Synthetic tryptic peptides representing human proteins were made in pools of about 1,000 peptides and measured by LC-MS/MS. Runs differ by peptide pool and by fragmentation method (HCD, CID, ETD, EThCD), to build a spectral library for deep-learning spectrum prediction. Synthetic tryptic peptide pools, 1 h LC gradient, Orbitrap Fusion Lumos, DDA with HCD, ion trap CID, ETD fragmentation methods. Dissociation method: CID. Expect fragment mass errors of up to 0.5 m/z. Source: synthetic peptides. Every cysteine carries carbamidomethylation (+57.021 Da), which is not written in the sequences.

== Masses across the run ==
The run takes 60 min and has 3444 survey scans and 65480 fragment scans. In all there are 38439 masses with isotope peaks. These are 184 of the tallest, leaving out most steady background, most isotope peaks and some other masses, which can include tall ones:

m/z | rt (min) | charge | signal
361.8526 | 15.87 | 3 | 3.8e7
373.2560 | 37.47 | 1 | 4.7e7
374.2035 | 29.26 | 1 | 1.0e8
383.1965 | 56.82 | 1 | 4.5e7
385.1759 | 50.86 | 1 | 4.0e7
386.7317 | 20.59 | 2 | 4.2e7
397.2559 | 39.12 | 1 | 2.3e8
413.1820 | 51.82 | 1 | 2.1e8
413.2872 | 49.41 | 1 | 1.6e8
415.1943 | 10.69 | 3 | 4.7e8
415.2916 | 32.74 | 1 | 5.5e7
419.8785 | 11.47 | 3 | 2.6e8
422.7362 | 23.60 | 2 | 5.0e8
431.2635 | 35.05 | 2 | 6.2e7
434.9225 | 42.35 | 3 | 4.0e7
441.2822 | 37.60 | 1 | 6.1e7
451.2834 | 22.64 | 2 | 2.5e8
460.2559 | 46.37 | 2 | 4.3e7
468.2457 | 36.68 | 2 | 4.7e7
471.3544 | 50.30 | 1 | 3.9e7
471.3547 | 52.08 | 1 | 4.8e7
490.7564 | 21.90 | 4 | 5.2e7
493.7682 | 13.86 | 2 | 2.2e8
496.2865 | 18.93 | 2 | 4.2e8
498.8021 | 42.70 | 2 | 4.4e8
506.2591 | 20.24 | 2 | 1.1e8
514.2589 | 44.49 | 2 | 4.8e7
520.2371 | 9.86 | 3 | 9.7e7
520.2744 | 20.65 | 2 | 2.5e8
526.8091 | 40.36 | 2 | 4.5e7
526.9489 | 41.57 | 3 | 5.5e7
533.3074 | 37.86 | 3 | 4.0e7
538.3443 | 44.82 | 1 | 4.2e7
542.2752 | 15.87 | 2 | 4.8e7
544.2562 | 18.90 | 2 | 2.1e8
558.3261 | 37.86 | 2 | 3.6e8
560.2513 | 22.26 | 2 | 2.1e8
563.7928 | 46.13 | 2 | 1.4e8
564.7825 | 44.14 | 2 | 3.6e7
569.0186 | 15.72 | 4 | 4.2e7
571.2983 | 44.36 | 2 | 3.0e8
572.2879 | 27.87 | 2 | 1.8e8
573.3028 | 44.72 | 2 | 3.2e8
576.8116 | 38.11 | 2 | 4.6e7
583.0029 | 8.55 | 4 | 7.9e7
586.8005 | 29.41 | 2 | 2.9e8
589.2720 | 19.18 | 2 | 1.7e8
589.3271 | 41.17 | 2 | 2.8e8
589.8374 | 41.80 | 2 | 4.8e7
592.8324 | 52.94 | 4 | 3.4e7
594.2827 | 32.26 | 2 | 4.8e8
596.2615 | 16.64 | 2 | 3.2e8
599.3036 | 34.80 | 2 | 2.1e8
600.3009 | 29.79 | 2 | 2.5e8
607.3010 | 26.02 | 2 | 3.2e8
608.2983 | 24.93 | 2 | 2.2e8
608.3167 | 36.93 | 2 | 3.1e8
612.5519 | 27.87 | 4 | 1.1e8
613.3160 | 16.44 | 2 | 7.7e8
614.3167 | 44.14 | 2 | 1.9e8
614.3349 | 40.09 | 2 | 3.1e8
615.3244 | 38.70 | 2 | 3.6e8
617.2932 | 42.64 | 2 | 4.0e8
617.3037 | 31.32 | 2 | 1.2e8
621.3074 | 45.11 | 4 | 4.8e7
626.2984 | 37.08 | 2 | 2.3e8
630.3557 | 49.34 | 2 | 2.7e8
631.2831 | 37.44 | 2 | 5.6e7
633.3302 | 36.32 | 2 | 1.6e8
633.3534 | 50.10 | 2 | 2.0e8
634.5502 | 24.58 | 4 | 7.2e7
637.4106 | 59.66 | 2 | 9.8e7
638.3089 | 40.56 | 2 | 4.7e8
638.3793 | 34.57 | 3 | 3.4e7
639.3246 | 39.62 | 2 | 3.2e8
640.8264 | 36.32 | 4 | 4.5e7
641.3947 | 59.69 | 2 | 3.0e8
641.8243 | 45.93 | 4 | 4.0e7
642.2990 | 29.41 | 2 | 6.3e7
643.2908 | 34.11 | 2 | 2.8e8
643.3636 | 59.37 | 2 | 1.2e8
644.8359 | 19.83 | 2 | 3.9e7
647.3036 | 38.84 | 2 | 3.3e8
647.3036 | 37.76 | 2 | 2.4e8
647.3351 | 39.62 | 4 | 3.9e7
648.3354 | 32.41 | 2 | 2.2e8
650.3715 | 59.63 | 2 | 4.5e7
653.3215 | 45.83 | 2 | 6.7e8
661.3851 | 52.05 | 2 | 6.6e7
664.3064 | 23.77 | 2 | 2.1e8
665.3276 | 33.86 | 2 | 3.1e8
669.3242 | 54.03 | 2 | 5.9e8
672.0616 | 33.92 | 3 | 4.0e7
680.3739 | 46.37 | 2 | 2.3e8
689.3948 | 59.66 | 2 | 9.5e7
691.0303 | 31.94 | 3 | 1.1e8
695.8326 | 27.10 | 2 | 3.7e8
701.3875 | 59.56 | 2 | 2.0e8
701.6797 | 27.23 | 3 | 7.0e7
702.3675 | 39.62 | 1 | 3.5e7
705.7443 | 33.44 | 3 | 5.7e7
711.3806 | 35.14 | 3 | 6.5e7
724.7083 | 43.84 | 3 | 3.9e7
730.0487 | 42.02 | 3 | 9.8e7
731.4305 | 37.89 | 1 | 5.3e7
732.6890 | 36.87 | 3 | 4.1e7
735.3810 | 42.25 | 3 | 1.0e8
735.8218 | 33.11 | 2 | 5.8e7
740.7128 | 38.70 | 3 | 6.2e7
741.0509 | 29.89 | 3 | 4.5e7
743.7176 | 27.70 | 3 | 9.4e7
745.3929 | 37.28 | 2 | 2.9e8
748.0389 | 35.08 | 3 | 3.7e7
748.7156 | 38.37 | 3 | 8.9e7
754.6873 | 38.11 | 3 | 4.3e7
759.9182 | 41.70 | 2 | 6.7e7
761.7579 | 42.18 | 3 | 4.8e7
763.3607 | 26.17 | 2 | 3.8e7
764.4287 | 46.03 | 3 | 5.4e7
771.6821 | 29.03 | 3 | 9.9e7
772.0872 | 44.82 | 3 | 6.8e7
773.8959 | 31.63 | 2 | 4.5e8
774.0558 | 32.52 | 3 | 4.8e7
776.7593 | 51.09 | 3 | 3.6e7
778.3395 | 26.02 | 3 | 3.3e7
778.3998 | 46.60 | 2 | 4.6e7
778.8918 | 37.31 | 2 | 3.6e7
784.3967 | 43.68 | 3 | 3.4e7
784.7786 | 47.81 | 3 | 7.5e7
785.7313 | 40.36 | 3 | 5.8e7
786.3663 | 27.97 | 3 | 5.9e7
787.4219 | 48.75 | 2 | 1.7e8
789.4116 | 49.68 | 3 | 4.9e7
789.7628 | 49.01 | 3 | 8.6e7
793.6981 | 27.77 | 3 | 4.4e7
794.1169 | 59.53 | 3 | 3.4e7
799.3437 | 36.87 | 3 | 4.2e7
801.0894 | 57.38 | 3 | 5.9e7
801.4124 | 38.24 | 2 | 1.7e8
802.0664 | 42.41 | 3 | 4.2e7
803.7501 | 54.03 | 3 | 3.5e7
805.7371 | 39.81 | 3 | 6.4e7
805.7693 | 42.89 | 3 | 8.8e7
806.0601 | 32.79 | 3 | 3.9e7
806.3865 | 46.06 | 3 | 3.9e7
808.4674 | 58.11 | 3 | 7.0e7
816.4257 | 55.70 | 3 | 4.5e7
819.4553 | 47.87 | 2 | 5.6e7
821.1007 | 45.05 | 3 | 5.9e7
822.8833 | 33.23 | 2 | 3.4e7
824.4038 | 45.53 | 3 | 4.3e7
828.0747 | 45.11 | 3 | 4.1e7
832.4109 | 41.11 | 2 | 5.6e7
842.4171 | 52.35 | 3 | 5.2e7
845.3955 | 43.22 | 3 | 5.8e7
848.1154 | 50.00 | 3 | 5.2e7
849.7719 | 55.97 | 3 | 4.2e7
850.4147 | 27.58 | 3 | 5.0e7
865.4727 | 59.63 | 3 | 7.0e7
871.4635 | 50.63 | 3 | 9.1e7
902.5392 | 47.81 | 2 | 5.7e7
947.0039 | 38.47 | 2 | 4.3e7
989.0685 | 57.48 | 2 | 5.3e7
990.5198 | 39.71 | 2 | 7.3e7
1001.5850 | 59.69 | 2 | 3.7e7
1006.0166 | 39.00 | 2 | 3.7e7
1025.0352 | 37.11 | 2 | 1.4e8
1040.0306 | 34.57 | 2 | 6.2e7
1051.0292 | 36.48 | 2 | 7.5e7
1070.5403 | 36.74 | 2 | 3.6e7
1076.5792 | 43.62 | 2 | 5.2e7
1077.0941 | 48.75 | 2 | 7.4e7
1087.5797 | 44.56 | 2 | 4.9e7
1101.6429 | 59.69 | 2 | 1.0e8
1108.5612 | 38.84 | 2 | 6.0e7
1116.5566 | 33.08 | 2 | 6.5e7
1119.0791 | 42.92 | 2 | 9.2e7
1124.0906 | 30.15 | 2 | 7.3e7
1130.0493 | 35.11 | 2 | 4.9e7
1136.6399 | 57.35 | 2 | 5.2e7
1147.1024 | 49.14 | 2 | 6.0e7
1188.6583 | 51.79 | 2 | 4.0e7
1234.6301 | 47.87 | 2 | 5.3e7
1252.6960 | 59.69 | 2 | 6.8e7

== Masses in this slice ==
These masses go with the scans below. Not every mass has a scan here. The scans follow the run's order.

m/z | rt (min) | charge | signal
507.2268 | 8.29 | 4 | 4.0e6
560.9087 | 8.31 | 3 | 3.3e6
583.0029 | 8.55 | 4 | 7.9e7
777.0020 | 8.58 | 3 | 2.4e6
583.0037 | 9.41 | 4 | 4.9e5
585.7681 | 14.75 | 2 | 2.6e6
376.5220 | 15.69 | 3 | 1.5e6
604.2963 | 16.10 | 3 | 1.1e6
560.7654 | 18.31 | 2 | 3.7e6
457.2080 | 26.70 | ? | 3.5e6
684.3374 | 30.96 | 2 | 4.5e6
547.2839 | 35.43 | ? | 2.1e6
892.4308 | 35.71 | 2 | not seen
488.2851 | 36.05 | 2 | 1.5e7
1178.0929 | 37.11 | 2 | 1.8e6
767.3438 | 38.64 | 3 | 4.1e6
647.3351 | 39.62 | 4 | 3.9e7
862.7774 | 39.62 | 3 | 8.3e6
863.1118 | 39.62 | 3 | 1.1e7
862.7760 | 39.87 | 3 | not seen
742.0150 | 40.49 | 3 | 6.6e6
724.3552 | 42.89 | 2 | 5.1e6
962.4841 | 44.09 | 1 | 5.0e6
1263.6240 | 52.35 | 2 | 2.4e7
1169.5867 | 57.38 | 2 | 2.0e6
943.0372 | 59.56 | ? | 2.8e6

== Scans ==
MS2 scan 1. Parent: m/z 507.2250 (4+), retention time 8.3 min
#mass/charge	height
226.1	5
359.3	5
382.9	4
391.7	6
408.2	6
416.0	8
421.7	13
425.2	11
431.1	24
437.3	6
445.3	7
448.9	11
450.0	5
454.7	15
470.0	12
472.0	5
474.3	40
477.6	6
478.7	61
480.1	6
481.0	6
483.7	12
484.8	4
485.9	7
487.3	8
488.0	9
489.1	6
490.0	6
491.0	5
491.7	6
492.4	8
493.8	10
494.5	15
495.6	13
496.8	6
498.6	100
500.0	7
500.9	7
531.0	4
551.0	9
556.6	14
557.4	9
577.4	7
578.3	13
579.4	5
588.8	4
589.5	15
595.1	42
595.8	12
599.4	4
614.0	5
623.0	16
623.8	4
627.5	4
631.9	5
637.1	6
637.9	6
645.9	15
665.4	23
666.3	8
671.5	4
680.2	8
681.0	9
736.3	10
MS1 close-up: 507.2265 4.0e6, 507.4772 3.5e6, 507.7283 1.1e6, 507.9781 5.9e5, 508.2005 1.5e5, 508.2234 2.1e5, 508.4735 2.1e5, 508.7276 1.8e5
Top hit: DKDGNHDNQEHASGISSSK (99%)
Interpreted peaks:
y17+++ 595.1
b11+++ 431.1
y7+ 665.4
y12++ 623.0
b12+++ 454.7
b11++ 645.9
y6+ 578.3
y8+ 736.3
y7+ isotope 666.3
y13++ 680.2
b4+ or y12+++ 416.0
y9++ 437.3
y4+ 408.2
y6+ isotope 579.4
b3+ 359.3

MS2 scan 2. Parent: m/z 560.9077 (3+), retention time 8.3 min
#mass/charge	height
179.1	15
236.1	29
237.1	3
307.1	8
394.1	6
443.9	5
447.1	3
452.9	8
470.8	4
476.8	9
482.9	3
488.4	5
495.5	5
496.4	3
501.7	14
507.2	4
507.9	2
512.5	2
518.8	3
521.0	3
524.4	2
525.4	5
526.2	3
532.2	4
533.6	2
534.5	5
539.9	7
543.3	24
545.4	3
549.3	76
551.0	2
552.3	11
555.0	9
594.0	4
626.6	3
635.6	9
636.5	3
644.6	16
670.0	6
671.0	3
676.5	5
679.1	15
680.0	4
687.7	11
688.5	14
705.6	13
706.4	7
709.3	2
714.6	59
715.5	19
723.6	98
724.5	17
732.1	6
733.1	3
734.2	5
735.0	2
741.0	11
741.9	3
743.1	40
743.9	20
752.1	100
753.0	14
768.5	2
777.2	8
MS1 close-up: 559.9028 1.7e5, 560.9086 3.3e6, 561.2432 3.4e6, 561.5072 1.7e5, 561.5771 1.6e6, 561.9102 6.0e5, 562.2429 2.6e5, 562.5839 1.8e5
Top hit: QASQHHGASPGAGTSAGC (99%)
Interpreted peaks:
b17++ 752.1
b16++ 723.6
b16-H2O++ 714.6
b17-H2O++ 743.1
y2+ 236.1
b14++ 644.6
y1+ 179.1
b10++ or b17+++ 501.7
b5+ or y6+ 552.3
b15++ 687.7
parent-H2O+++ 555.0
y3+ 307.1
y17++ or y9+ 777.2
y4+ 394.1

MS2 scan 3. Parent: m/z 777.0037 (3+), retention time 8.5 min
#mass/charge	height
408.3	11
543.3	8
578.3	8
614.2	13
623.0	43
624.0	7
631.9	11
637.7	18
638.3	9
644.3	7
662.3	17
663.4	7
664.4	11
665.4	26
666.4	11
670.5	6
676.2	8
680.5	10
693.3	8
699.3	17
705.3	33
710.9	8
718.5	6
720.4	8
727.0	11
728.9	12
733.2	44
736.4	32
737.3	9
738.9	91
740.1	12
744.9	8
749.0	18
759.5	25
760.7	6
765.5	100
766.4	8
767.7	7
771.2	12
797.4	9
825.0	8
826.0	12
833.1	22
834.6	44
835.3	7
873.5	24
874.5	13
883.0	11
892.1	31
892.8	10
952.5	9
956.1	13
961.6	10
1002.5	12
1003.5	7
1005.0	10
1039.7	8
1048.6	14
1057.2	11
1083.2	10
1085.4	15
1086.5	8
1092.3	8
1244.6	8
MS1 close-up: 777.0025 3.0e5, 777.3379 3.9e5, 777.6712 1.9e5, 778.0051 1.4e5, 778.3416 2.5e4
Compared with scan 1, this peptide measures about 303.12 Da heavier. Shared peaks include scan 1's y4+, y6+, y7+, y8+, y12++ and y13++. Moved by the same mass: that scan's b3+ to 662.3 (b6+ here).
Top hit: DTSDKDGNHDNQEHASGISSSK (99%)
Interpreted peaks:
y21+++ 738.9
y16++ 834.6
y12++ 623.0
y20+++ 705.3
y8+ 736.4
y17++ 892.1
y7+ 665.4
y9+ 873.5
b15++ 833.1
y14++ 749.0
b6+ 662.3
b10+ 1085.4
b20++ 1048.6
y18++ 956.1
y9+ isotope 874.5
b13++ 728.9
y10+ 1002.5
parent-H2O+++ 771.2
y17-H2O++ 883.0
y4+ 408.3
y7+ isotope 666.4
b12++ 664.4
y20++ 1057.2
y13++ 680.5
b18++ 961.6
y8+ isotope 737.3
b18-H2O++ or b9-H2O+ 952.5
b10+ isotope 1086.5
b10++ 543.3
y6+ 578.3
y19+++ 676.2
y12+ 1244.6
b6-H2O+ 644.3
y10+ isotope 1003.5
b6+ isotope 663.4
y8-H2O+ 718.5

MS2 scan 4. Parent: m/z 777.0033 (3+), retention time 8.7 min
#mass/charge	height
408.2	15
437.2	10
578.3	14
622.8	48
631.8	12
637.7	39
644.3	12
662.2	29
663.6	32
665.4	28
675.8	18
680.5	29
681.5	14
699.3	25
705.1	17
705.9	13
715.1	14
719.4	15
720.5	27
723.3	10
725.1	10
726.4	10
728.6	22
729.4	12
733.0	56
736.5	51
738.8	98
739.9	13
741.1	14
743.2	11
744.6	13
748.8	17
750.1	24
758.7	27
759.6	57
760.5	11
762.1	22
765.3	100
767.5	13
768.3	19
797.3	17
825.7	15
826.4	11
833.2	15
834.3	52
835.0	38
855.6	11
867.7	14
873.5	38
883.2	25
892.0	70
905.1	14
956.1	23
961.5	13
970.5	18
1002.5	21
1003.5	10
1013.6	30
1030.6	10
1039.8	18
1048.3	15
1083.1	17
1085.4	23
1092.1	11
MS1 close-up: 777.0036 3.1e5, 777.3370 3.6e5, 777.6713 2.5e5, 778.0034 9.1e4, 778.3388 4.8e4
The same precursor as scan 3 and at about the same time. Recurring here: scan 3's y10+, y12++, y13++, y14++, y16++, y17++, y18++ and y21+++.
Top hit: DTSDKDGNHDNQEHASGISSSK (99%)
Interpreted peaks:
y21+++ 738.8
y17++ 892.0
y16++ 834.3
y8+ 736.5
y12++ 622.8
y18+++ 637.7
y9+ 873.5
y19++ 1013.6
y13++ 680.5
b6+ 662.2
y7+ 665.4
b10+ 1085.4
y18++ 956.1
y10+ 1002.5
b9+ 970.5
y14++ 748.8
b21-H2O++ 1083.1
y8-NH3+ or b7+ 719.4
y4+ 408.2
y6+ 578.3
b17++ 905.1
b18++ 961.5
b6-H2O+ 644.3
b21++ 1092.1
y10+ isotope 1003.5

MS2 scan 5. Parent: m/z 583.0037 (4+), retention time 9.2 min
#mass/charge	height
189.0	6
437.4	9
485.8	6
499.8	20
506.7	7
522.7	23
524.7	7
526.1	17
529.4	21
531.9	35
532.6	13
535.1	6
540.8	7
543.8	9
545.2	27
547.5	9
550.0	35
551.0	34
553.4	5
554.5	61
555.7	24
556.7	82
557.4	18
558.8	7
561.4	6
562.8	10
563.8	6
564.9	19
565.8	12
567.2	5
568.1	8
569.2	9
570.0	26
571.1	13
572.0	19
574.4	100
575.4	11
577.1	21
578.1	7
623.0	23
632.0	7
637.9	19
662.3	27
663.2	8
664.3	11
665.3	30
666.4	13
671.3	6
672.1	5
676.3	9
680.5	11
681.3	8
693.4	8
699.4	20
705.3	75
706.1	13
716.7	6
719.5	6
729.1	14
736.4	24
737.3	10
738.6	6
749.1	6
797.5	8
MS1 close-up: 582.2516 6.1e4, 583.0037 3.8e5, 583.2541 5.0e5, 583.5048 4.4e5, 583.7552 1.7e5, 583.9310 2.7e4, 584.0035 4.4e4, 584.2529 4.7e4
Same neutral mass as scan 4, in a different charge state and at about the same time. Recurring here: that scan's b6+, y7+, y8+, y12++, y13++, y14++ and y18+++.
Top hit: DTSDKDGNHDNQEHASGISSSK (99%)
Interpreted peaks:
y16+++ 556.7
y20+++ 705.3
y7+ 665.3
b6+ 662.3
y8+ 736.4
y12++ 623.0
y14+++ 499.8
y18+++ 637.9
b13++ 729.1
y7+ isotope 666.4
b12++ 664.3
y13++ 680.5
y8+ isotope 737.3
y19+++ 676.3
y9++ or b12-H2O+++ 437.4
b6+ isotope 663.2
y6-NH3+ 561.4
b9++ 485.8
a2+ 189.0
y14++ 749.1

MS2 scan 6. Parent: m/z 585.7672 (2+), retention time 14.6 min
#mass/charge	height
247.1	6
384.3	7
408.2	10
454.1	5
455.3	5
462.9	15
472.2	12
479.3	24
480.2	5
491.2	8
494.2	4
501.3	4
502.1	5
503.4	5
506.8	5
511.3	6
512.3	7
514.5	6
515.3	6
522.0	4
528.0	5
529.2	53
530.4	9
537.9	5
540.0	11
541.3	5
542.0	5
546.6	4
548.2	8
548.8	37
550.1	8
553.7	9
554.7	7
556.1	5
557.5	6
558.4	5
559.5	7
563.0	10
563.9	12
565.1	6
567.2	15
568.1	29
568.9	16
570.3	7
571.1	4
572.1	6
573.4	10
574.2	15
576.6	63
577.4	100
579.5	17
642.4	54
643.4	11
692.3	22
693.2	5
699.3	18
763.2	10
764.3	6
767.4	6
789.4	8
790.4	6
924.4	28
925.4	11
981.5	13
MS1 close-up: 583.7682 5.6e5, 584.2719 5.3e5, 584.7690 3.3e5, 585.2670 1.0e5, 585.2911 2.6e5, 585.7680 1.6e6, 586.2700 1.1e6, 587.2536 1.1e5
Top hit: GGGHVAYGPQGNG (99%)
Interpreted peaks:
parent-H2O++ 576.6
b7+ 642.4
y6+ 529.2
b10+ 924.4
b6+ 479.3
y7+ 692.3
b8+ 699.3
b10++ 462.9
b11+ 981.5
y5+ 472.2
b7+ isotope 643.4
b10+ isotope 925.4
b5+ 408.2
y8+ 763.2
y6+ isotope 530.4
y8+ isotope 764.3
y3+ 247.1
y7+ isotope 693.2
b6+ isotope 480.2

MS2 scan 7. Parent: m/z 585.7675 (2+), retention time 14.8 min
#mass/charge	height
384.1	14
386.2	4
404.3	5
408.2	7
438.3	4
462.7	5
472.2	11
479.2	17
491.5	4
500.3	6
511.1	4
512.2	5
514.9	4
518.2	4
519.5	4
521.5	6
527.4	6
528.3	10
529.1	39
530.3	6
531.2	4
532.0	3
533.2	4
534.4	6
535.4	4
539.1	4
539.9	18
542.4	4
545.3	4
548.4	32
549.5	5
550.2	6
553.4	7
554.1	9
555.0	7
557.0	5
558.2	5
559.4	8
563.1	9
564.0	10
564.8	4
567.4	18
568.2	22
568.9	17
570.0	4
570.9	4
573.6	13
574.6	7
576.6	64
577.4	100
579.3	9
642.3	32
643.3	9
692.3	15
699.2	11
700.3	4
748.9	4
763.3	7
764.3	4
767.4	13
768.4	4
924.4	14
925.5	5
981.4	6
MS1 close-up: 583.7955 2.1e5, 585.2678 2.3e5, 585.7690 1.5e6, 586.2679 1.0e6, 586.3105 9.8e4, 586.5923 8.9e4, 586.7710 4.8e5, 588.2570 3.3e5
Same precursor as scan 6 and at about the same time. The peaks in common include that scan's b7+, b8+, b10+, b11+, y5+, y6+, y7+ and y8+.
Top hit: GGGHVAYGPQGNG (99%)
Interpreted peaks:
parent-H2O++ 576.6
y6+ 529.1
b7+ 642.3
b12++ 548.4
b6+ 479.2
y7+ 692.3
b10+ 924.4
y5+ 472.2
b8+ 699.2
b7+ isotope 643.3
b5+ 408.2
y8+ 763.3
b11+ 981.4
y6+ isotope 530.3
y6-NH3+ 512.2
b10+ isotope 925.5
y8+ isotope 764.3
b8+ isotope 700.3

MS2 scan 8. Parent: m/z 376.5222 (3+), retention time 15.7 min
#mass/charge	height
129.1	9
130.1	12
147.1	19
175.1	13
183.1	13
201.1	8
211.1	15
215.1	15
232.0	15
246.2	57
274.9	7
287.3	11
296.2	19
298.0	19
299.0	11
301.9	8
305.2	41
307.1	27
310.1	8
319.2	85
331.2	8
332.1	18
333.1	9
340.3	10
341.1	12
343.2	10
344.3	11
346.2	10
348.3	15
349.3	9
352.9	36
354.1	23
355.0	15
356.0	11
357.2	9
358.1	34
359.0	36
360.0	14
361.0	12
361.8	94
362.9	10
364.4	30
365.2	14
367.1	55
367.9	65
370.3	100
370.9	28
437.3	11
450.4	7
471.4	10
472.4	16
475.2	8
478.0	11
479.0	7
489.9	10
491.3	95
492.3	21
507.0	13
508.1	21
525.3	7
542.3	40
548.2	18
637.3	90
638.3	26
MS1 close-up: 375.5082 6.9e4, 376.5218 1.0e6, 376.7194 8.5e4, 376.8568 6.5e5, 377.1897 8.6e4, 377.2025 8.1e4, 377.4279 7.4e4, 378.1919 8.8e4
Top hit: ALHDAEIACK (99%)
Interpreted peaks:
y4+ 491.3
b6+ 637.3
b6++ 319.2
y9+++ 352.9
y2+ 307.1
b6+ isotope 638.3
y4+ isotope 492.3
y1+ 147.1
y8++ 472.4
y1-NH3+ 130.1
b4+ 437.3
y6++ 346.2
y1-H2O+ 129.1
b6-H2O++ 310.1
y5-H2O++ 301.9

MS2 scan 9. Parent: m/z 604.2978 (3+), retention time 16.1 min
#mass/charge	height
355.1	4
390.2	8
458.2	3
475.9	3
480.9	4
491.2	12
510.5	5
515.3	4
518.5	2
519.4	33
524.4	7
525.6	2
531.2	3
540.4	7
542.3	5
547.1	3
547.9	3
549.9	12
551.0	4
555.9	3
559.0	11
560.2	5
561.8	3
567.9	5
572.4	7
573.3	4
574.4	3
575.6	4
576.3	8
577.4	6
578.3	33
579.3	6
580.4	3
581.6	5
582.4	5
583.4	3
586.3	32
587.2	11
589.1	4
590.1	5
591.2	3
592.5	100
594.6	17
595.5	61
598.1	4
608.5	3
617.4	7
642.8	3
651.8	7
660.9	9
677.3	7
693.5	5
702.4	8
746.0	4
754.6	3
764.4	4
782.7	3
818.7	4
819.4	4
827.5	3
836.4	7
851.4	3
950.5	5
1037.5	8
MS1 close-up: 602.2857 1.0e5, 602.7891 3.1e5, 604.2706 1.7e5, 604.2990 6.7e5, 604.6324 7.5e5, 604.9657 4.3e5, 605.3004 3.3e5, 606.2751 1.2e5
Top hit: QLEKSTSDASSVSTSQR (99%)
Interpreted peaks:
y10++ 519.4
y5+ 578.3
b5+ 586.3
y4+ 491.2
b11-H2O++ 559.0
b5+ isotope 587.2
b13++ 660.9
y3+ 390.2
y10+ 1037.5
y6+ 677.3
y5+ isotope 579.3
y5-H2O+ 560.2
y7+ 764.4
y8+ 851.4

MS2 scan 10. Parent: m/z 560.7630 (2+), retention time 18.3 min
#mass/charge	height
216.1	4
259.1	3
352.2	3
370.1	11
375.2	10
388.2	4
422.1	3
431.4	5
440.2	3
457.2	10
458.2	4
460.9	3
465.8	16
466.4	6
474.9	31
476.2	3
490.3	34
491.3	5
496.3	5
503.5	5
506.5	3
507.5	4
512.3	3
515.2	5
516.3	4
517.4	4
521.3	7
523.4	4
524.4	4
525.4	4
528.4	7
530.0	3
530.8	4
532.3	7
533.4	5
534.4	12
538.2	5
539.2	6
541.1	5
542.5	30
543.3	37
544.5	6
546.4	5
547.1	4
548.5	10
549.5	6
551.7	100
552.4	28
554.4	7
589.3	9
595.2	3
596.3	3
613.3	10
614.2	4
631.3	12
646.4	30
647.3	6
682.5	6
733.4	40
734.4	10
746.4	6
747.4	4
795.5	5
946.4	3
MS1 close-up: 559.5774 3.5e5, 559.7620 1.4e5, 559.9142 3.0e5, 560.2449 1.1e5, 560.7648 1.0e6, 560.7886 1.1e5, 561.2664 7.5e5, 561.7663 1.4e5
Top hit: GDSQSGVDSLR (99%)
Interpreted peaks:
parent-H2O++ 551.7
y7+ 733.4
y4+ 490.3
y9++ 474.9
y6+ 646.4
y9-H2O++ 465.8
b7+ 631.3
b4-H2O+ 370.1
b5-H2O+ 457.2
b7-H2O+ 613.3
y3+ 375.2
y7+ isotope 734.4
y5+ 589.3
y6+ isotope 647.3
b8+ 746.4
y4+ isotope 491.3
b6-NH3+ 515.2
b4+ 388.2
b8+ isotope 747.4
b10+ 946.4

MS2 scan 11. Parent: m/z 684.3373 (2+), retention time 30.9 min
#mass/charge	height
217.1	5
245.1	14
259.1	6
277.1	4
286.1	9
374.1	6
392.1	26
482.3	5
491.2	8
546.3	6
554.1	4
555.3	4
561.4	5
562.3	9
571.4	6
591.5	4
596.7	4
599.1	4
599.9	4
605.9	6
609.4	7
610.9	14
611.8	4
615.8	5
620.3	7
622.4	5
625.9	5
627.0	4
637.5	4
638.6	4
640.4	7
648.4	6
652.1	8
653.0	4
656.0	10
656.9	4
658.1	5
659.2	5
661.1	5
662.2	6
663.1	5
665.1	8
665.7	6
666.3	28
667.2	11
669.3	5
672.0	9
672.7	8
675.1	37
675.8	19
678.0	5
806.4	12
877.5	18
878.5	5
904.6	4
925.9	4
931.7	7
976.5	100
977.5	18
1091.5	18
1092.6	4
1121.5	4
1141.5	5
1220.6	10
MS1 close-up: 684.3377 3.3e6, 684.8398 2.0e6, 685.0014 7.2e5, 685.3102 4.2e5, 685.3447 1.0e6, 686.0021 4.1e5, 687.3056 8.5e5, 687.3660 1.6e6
Top hit: LLLEHEAAVDEE (99%)
Interpreted peaks:
b9+ 976.5
parent-H2O++ 675.1
y3+ 392.1
b10+ 1091.5
b8+ 877.5
b9+ isotope 977.5
b11++ 610.9
b7+ 806.4
b11+ 1220.6
y5+ 562.3
y4+ 491.2
y3-H2O+ 374.1
y10++ 571.4
y2-H2O+ 259.1
y10+ 1141.5
b8+ isotope 878.5
b10+ isotope 1092.6
y2+ 277.1

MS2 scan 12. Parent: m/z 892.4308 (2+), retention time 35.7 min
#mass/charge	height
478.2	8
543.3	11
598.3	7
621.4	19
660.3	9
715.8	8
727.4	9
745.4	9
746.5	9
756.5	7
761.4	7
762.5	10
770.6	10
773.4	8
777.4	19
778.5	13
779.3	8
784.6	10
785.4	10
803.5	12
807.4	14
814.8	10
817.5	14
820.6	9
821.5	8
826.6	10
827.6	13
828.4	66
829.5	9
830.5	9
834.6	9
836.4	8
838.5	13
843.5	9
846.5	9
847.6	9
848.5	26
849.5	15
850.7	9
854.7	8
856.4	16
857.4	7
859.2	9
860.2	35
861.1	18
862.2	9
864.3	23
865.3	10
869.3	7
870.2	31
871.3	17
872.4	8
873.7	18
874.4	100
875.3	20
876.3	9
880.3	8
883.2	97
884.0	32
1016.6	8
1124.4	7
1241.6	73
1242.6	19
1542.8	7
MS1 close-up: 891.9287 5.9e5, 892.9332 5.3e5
Top hit: QISDVPQSSEDIYFR (60%); alternatively something else (40%)
Interpreted peaks:
parent-H2O++ 883.2
y10+ 1241.6
y14++ 828.4
y10++ 621.4
y10+ isotope 1242.6
b8-NH3+ 838.5
b5+ 543.3
y8+ 1016.6
y13+ 1542.8
y4+ 598.3

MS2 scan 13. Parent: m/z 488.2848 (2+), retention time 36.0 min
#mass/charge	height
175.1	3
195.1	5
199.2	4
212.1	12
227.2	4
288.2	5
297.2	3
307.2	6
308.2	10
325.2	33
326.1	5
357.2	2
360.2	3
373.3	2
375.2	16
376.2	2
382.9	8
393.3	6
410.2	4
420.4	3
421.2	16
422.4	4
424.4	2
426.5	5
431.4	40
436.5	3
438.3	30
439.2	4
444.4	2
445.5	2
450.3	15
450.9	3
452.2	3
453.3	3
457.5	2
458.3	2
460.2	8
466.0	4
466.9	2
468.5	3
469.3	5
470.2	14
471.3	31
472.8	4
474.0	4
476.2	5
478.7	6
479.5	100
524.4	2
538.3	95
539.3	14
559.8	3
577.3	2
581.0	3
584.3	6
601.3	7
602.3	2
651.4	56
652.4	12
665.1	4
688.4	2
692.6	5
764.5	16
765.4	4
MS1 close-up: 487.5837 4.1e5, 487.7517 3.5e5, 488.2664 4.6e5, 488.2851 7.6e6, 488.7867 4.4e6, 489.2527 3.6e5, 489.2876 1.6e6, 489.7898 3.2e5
Top hit: NPLIYSLR (50%); alternatively NPIIYSLR (20%); alternatively NPILYSLR (10%); alternatively NPLLYSLR (10%)
Interpreted peaks, taking the likeliest candidate:
parent-H2O++ 479.5
y4+ 538.3
y5+ 651.4
y7++ 431.4
b3+ 325.2
b4+ 438.3
y3+ 375.2
y6+ 764.5
b4-NH3+ 421.2
y4+ isotope 539.3
b2+ 212.1
y5+ isotope 652.4
b3-NH3+ 308.2
b5+ 601.3
b3-H2O+ 307.2
b5-NH3+ 584.3
b2-NH3+ 195.1
y2+ 288.2
y6+ isotope 765.4
b4-NH3+ isotope 422.4
b4+ isotope 439.2
a3+ 297.2
y1+ 175.1
y3+ isotope 376.2
b5+ isotope 602.3
b6+ 688.4
y3-H2O+ 357.2

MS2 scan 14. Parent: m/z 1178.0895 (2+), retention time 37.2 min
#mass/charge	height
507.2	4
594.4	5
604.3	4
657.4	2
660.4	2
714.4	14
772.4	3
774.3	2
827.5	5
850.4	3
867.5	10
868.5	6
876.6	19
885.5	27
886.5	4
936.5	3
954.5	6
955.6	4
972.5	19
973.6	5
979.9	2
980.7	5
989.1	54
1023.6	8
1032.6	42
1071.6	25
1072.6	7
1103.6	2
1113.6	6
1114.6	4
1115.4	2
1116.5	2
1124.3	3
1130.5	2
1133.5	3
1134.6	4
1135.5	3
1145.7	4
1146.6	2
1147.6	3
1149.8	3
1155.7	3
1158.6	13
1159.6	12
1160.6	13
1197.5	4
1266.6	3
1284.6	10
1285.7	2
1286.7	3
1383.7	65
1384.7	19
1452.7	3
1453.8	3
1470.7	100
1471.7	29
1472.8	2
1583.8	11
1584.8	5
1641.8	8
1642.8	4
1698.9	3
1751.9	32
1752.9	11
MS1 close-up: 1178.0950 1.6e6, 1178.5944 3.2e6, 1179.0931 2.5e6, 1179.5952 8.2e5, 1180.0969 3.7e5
Top hit: VQRMWAEAAGPAGGAEPLFPGSR (45%); alternatively something else (55%)
Interpreted peaks:
y15+ 1383.7
y8-NH3+ 885.5
y15+ isotope 1384.7
b8+ 972.5
y12+ 1158.6
y17+ 1583.8
b8-H2O+ 954.5
y17+ isotope 1584.8
b11+ 1197.5
y8-NH3+ isotope 886.5
b6+ 772.4

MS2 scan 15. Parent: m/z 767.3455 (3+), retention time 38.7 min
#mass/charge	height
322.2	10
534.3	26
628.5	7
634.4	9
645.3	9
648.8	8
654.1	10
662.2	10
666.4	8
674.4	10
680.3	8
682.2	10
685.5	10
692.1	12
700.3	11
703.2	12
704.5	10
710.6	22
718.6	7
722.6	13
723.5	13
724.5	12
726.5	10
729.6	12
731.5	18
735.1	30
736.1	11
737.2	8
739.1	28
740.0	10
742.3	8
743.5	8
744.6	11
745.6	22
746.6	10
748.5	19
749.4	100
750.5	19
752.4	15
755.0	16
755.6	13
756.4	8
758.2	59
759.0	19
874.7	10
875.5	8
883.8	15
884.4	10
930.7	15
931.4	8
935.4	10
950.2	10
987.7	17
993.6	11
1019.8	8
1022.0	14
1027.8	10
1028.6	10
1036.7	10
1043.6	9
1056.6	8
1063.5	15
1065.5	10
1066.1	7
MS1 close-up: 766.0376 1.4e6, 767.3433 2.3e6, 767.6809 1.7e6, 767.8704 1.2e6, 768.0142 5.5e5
Top hit: GLSGSCEVKTCWWSQPDFR (99%)
Interpreted peaks:
y6+ 749.4
y4+ 534.3
y6+ isotope 750.5
b18++ 1063.5
y16++ 1022.0
y10++ 692.1
y15++ 993.6
y7+ 935.4
y14++ 950.2
y17++ 1065.5
y5+ 662.2
y2+ 322.2
y5-NH3+ 645.3
y17-H2O++ 1056.6

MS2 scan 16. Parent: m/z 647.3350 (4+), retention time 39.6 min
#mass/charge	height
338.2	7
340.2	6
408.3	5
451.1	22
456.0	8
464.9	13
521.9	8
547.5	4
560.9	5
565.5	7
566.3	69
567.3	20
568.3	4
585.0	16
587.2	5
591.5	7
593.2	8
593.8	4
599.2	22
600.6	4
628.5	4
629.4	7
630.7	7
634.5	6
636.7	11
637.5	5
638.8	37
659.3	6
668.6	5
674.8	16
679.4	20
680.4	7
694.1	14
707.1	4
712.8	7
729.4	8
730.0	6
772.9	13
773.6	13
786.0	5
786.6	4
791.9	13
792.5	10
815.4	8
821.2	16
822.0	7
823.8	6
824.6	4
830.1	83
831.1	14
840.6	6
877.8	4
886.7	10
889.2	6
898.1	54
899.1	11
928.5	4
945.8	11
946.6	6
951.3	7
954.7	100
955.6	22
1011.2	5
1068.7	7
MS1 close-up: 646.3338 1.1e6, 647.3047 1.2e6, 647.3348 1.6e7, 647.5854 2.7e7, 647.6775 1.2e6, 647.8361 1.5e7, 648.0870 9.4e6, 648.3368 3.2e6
Top hit: VNKDTQELNSALHQTDLIDIYR (99%)
Interpreted peaks:
b17++ 954.7
y14++ 830.1
y4+ 566.3
b16++ 898.1
b16+++ 599.2
y3+ 451.1
y4+ isotope 567.3
y5+ 679.4
b18+++ 674.8
y14-H2O++ 821.2
y11++ 694.1
b8++ 464.9
y20+++ 791.9
y13++ 772.9
y6+ 792.5
y15++ 886.7
y12++ 729.4
b9++ 521.9
b7+ 815.4
y5+ isotope 680.4
y2+ 338.2
b19++ 1068.7
b15++ 840.6
b18++ 1011.2
b8+ 928.5

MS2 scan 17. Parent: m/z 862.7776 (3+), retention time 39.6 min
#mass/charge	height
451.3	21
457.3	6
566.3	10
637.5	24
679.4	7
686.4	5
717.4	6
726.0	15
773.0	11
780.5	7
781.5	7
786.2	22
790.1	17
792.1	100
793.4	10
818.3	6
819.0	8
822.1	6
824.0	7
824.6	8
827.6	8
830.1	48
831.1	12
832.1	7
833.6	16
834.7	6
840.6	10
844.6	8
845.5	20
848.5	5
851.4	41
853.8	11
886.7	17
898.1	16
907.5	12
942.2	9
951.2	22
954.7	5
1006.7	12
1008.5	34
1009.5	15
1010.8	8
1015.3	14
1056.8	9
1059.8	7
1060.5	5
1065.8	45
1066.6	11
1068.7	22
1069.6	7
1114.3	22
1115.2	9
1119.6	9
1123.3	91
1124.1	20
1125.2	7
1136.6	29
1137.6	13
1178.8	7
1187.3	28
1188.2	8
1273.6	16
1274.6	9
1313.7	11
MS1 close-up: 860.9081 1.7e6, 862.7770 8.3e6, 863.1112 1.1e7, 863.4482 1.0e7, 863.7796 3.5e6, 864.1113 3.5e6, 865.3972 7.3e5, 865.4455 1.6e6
The same neutral mass as scan 16, in a different charge state and at about the same time. The peaks in common include scan 16's b19++, y3+, y4+, y5+, y13++, y14++, y15++ and y20+++.
Top hit: VNKDTQELNSALHQTDLIDIYR (99%)
Interpreted peaks:
y20+++ 792.1
y19++ 1123.3
y14++ 830.1
y18++ 1065.8
y8+ 1008.5
y9+ 1136.6
y20++ 1187.3
y10++ 637.5
y16++ 951.2
b19++ 1068.7
y3+ 451.3
b14++ 790.1
y15++ 886.7
y10+ 1273.6
b16++ 898.1
y8+ isotope 1009.5
b13++ 726.0
y17++ 1015.3
y9+ isotope 1137.6
y7+ 907.5
b12+ 1313.7
y13++ 773.0
y4+ 566.3
b15++ 840.6
y10+ isotope 1274.6
y16-H2O++ 942.2
y9-NH3+ 1119.6
y5+ 679.4
b4+ 457.3
b17++ 954.7
b6+ 686.4

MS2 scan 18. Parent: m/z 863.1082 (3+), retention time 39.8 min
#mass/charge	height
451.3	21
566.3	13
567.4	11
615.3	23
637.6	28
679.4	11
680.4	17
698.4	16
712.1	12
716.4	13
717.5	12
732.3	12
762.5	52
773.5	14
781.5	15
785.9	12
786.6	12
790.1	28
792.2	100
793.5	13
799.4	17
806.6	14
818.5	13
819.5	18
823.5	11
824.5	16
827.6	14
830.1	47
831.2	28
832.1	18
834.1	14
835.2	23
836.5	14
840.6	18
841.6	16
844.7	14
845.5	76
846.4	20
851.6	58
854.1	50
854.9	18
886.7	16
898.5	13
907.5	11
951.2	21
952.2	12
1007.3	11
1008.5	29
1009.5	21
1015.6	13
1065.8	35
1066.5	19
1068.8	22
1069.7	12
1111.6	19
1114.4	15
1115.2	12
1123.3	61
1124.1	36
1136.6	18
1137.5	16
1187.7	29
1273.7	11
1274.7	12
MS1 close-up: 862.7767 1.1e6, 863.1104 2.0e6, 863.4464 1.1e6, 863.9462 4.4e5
Top hit: VNKDTQELNSALHQ[Deamidated]TDLIDIYR (45%); alternatively VNKDTQ[Deamidated]ELNSALHQTDLIDIYR (30%); alternatively VNKDTQELN[Deamidated]SALHQTDLIDIYR (10%); alternatively something else (15%)
Interpreted peaks, taking the likeliest candidate:
y6+ or y20+++ 792.2
y19++ 1123.3
y21+++ or y14++ 830.1
y18++ 1065.8
y8+ 1008.5
y20++ 1187.7
y3+ 451.3
y8+ isotope 1009.5
y13++ 773.5
b16++ 898.5
y4+ 566.3
y17++ 1015.6
y10+ 1274.7
y7+ 907.5
y5+ 679.4

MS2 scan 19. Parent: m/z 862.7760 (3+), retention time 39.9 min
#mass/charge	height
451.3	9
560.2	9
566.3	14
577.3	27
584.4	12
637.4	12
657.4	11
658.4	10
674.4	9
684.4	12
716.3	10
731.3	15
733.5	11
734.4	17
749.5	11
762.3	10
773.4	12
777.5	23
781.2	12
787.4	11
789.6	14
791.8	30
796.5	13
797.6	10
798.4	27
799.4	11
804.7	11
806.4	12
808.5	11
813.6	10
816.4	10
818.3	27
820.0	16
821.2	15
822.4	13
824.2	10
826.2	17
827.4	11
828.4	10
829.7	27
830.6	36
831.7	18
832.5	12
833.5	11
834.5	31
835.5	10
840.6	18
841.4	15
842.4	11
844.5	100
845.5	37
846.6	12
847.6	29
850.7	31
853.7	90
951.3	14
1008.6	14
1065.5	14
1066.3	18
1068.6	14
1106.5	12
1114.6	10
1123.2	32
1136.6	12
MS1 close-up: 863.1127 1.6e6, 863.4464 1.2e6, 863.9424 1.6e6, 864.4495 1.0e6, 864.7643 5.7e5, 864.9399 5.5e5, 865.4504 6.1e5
Same neutral mass as scan 16, in a different charge state and at about the same time. Recurring here: scan 16's b15++, b19++, y3+, y4+ and y20+++.
Top hit: VNKDTQELNSALHQTDLIDIYR (99%)
Interpreted peaks:
y19++ 1123.2
y20+++ 791.8
b15++ 840.6
y8+ 1008.6
y16++ 951.3
b19++ 1068.6
y18++ 1065.5
y4+ 566.3
y9+ 1136.6
b12++ 657.4
y3+ 451.3

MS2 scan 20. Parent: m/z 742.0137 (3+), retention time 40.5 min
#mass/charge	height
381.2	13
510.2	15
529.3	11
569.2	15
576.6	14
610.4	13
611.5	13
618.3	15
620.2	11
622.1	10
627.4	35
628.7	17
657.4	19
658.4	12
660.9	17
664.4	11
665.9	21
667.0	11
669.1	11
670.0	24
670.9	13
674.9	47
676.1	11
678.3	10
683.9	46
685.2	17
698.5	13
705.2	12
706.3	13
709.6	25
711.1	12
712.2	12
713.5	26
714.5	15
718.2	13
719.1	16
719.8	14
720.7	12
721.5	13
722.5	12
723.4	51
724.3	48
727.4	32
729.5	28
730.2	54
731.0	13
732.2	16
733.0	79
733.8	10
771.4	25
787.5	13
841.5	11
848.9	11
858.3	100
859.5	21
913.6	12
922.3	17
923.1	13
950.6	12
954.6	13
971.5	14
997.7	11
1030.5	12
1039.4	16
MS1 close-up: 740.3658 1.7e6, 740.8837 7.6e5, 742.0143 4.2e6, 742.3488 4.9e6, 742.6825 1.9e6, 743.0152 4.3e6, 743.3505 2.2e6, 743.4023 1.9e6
Top hit: TGKEIEEYSDTLSNFESFK (99%)
Interpreted peaks:
y7+ 858.3
b12-H2O++ 674.9
b12++ 683.9
b11++ 627.4
b13++ 727.4
y6+ 771.4
y7+ isotope 859.5
y5+ 657.4
b18++ 1039.4
y4+ 510.2
y8+ 971.5
b7+ 787.5
y3+ 381.2
b8+ 950.6
b5+ 529.3

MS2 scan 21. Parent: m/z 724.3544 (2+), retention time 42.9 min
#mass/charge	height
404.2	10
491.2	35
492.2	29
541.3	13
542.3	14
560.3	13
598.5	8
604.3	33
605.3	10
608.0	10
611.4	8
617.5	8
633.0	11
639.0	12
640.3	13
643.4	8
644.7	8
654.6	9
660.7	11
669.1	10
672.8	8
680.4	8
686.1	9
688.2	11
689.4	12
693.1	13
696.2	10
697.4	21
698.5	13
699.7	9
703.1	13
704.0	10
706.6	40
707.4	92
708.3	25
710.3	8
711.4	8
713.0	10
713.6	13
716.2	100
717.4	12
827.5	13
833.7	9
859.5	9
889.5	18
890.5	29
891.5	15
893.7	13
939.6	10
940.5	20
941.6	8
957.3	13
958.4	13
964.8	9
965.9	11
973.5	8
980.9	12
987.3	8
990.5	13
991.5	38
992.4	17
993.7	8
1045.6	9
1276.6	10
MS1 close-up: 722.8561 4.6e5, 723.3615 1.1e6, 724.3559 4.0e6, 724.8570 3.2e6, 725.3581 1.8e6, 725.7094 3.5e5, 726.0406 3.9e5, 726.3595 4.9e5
Top hit: ESLQTGDLLSTFH (99%)
Interpreted peaks:
parent-NH3++ 716.2
y4+ 491.2
y5+ 604.3
b9-NH3+ 940.5
y8+ 889.5
b5-NH3+ 542.3
b5-H2O+ 541.3
b8-NH3+ 827.5
y9+ 990.5
b9+ 957.3
y3+ 404.2
y5+ isotope 605.3
b9-H2O+ 939.6
b9-NH3+ isotope 941.6
y9-NH3+ 973.5
b6-H2O+ 598.5

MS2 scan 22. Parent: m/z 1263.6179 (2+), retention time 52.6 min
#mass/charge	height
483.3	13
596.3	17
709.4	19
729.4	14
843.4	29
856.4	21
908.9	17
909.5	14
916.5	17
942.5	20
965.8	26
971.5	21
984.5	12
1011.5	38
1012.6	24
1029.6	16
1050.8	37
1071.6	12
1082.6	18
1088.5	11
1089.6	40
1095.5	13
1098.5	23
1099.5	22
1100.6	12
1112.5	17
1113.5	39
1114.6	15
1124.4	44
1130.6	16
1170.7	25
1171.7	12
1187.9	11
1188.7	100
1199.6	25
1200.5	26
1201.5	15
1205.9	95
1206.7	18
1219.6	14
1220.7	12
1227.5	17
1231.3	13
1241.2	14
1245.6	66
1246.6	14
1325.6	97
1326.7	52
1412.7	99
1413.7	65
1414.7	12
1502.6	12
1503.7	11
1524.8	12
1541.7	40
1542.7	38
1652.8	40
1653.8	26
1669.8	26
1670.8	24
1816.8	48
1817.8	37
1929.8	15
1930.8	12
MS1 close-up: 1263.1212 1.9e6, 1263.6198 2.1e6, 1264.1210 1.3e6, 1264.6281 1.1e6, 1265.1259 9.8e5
Top hit: DYFGLLFQESPEQ[Deamidated]KNWLDPAK (55%); alternatively DYFGLLFQESPEQKNWLDPAK picked at isotope +1 (35%)
Interpreted peaks, taking the likeliest candidate:
y12+ 1413.7
y11+ 1326.7
y19++ 1124.4
b9+ 1113.5
y13+ 1542.7
y15+ 1817.8
y7+ 843.4
b10+ 1200.5
y14+ 1670.8
b7+ 856.4
y8+ 971.5
b6+ 709.4
y9-H2O+ 1082.6
b5+ 596.3
b10+ isotope 1201.5
b9+ isotope 1114.6
y15++ 909.5
y6+ 729.4
b9-H2O+ 1095.5
b4+ 483.3
y9+ 1100.6
y12+ isotope 1414.7
b8+ 984.5
y13-H2O+ 1524.8

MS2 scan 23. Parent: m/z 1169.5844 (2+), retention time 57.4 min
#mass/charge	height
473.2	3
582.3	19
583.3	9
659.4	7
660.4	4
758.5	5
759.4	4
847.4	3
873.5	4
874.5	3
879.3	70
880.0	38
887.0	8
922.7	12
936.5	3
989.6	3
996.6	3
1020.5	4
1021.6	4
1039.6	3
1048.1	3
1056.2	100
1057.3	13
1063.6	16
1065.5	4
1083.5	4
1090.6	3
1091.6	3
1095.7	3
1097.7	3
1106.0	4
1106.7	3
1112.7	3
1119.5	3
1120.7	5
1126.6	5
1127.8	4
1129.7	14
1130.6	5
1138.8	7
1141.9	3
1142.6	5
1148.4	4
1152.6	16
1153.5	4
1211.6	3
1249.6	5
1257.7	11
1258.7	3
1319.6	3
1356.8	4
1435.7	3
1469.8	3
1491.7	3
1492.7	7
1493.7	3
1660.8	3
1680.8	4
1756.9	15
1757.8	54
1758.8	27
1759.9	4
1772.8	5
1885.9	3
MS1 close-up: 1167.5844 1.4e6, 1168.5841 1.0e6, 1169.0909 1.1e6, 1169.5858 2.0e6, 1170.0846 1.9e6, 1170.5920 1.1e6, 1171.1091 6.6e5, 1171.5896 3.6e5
Top hit: LDPQGAPPAGWEVFDVWQGLR (99%)
Interpreted peaks:
y15++ 879.3
b6+ 582.3
y15+ 1756.9
b6+ isotope 583.3
y5+ 659.4
y8+ 1020.5
y7+ 873.5
y9+ 1119.5
y12+ 1491.7
y4+ 473.2
b9+ 847.4
b11+ 1090.6

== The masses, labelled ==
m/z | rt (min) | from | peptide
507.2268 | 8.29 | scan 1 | DKDGNHDNQEHASGISSSK
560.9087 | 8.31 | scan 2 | QASQHHGASPGAGTSAGC
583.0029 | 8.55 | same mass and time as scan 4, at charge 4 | DTSDKDGNHDNQEHASGISSSK
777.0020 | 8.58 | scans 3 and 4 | DTSDKDGNHDNQEHASGISSSK
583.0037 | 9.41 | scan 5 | DTSDKDGNHDNQEHASGISSSK
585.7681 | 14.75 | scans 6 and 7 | GGGHVAYGPQGNG
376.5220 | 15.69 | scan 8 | ALHDAEIACK
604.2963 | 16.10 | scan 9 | QLEKSTSDASSVSTSQR
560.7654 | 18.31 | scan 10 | GDSQSGVDSLR
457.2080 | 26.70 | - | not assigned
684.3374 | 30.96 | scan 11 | LLLEHEAAVDEE
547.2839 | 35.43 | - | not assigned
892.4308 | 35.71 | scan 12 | QISDVPQSSEDIYFR (uncertain)
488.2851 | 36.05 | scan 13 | NPLIYSLR (I or L uncertain)
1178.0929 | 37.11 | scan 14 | VQRMWAEAAGPAGGAEPLFPGSR (only a guess)
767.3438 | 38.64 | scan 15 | GLSGSCEVKTCWWSQPDFR
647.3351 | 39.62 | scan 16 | VNKDTQELNSALHQTDLIDIYR
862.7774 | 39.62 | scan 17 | VNKDTQELNSALHQTDLIDIYR
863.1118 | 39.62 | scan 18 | VNKDTQELNSALHQ[Deamidated]TDLIDIYR (site uncertain)
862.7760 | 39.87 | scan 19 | VNKDTQELNSALHQTDLIDIYR
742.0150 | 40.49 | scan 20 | TGKEIEEYSDTLSNFESFK
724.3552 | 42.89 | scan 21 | ESLQTGDLLSTFH
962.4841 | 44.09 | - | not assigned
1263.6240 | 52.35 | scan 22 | DYFGLLFQESPEQ[Deamidated]KNWLDPAK (modification uncertain)
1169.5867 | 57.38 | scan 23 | LDPQGAPPAGWEVFDVWQGLR
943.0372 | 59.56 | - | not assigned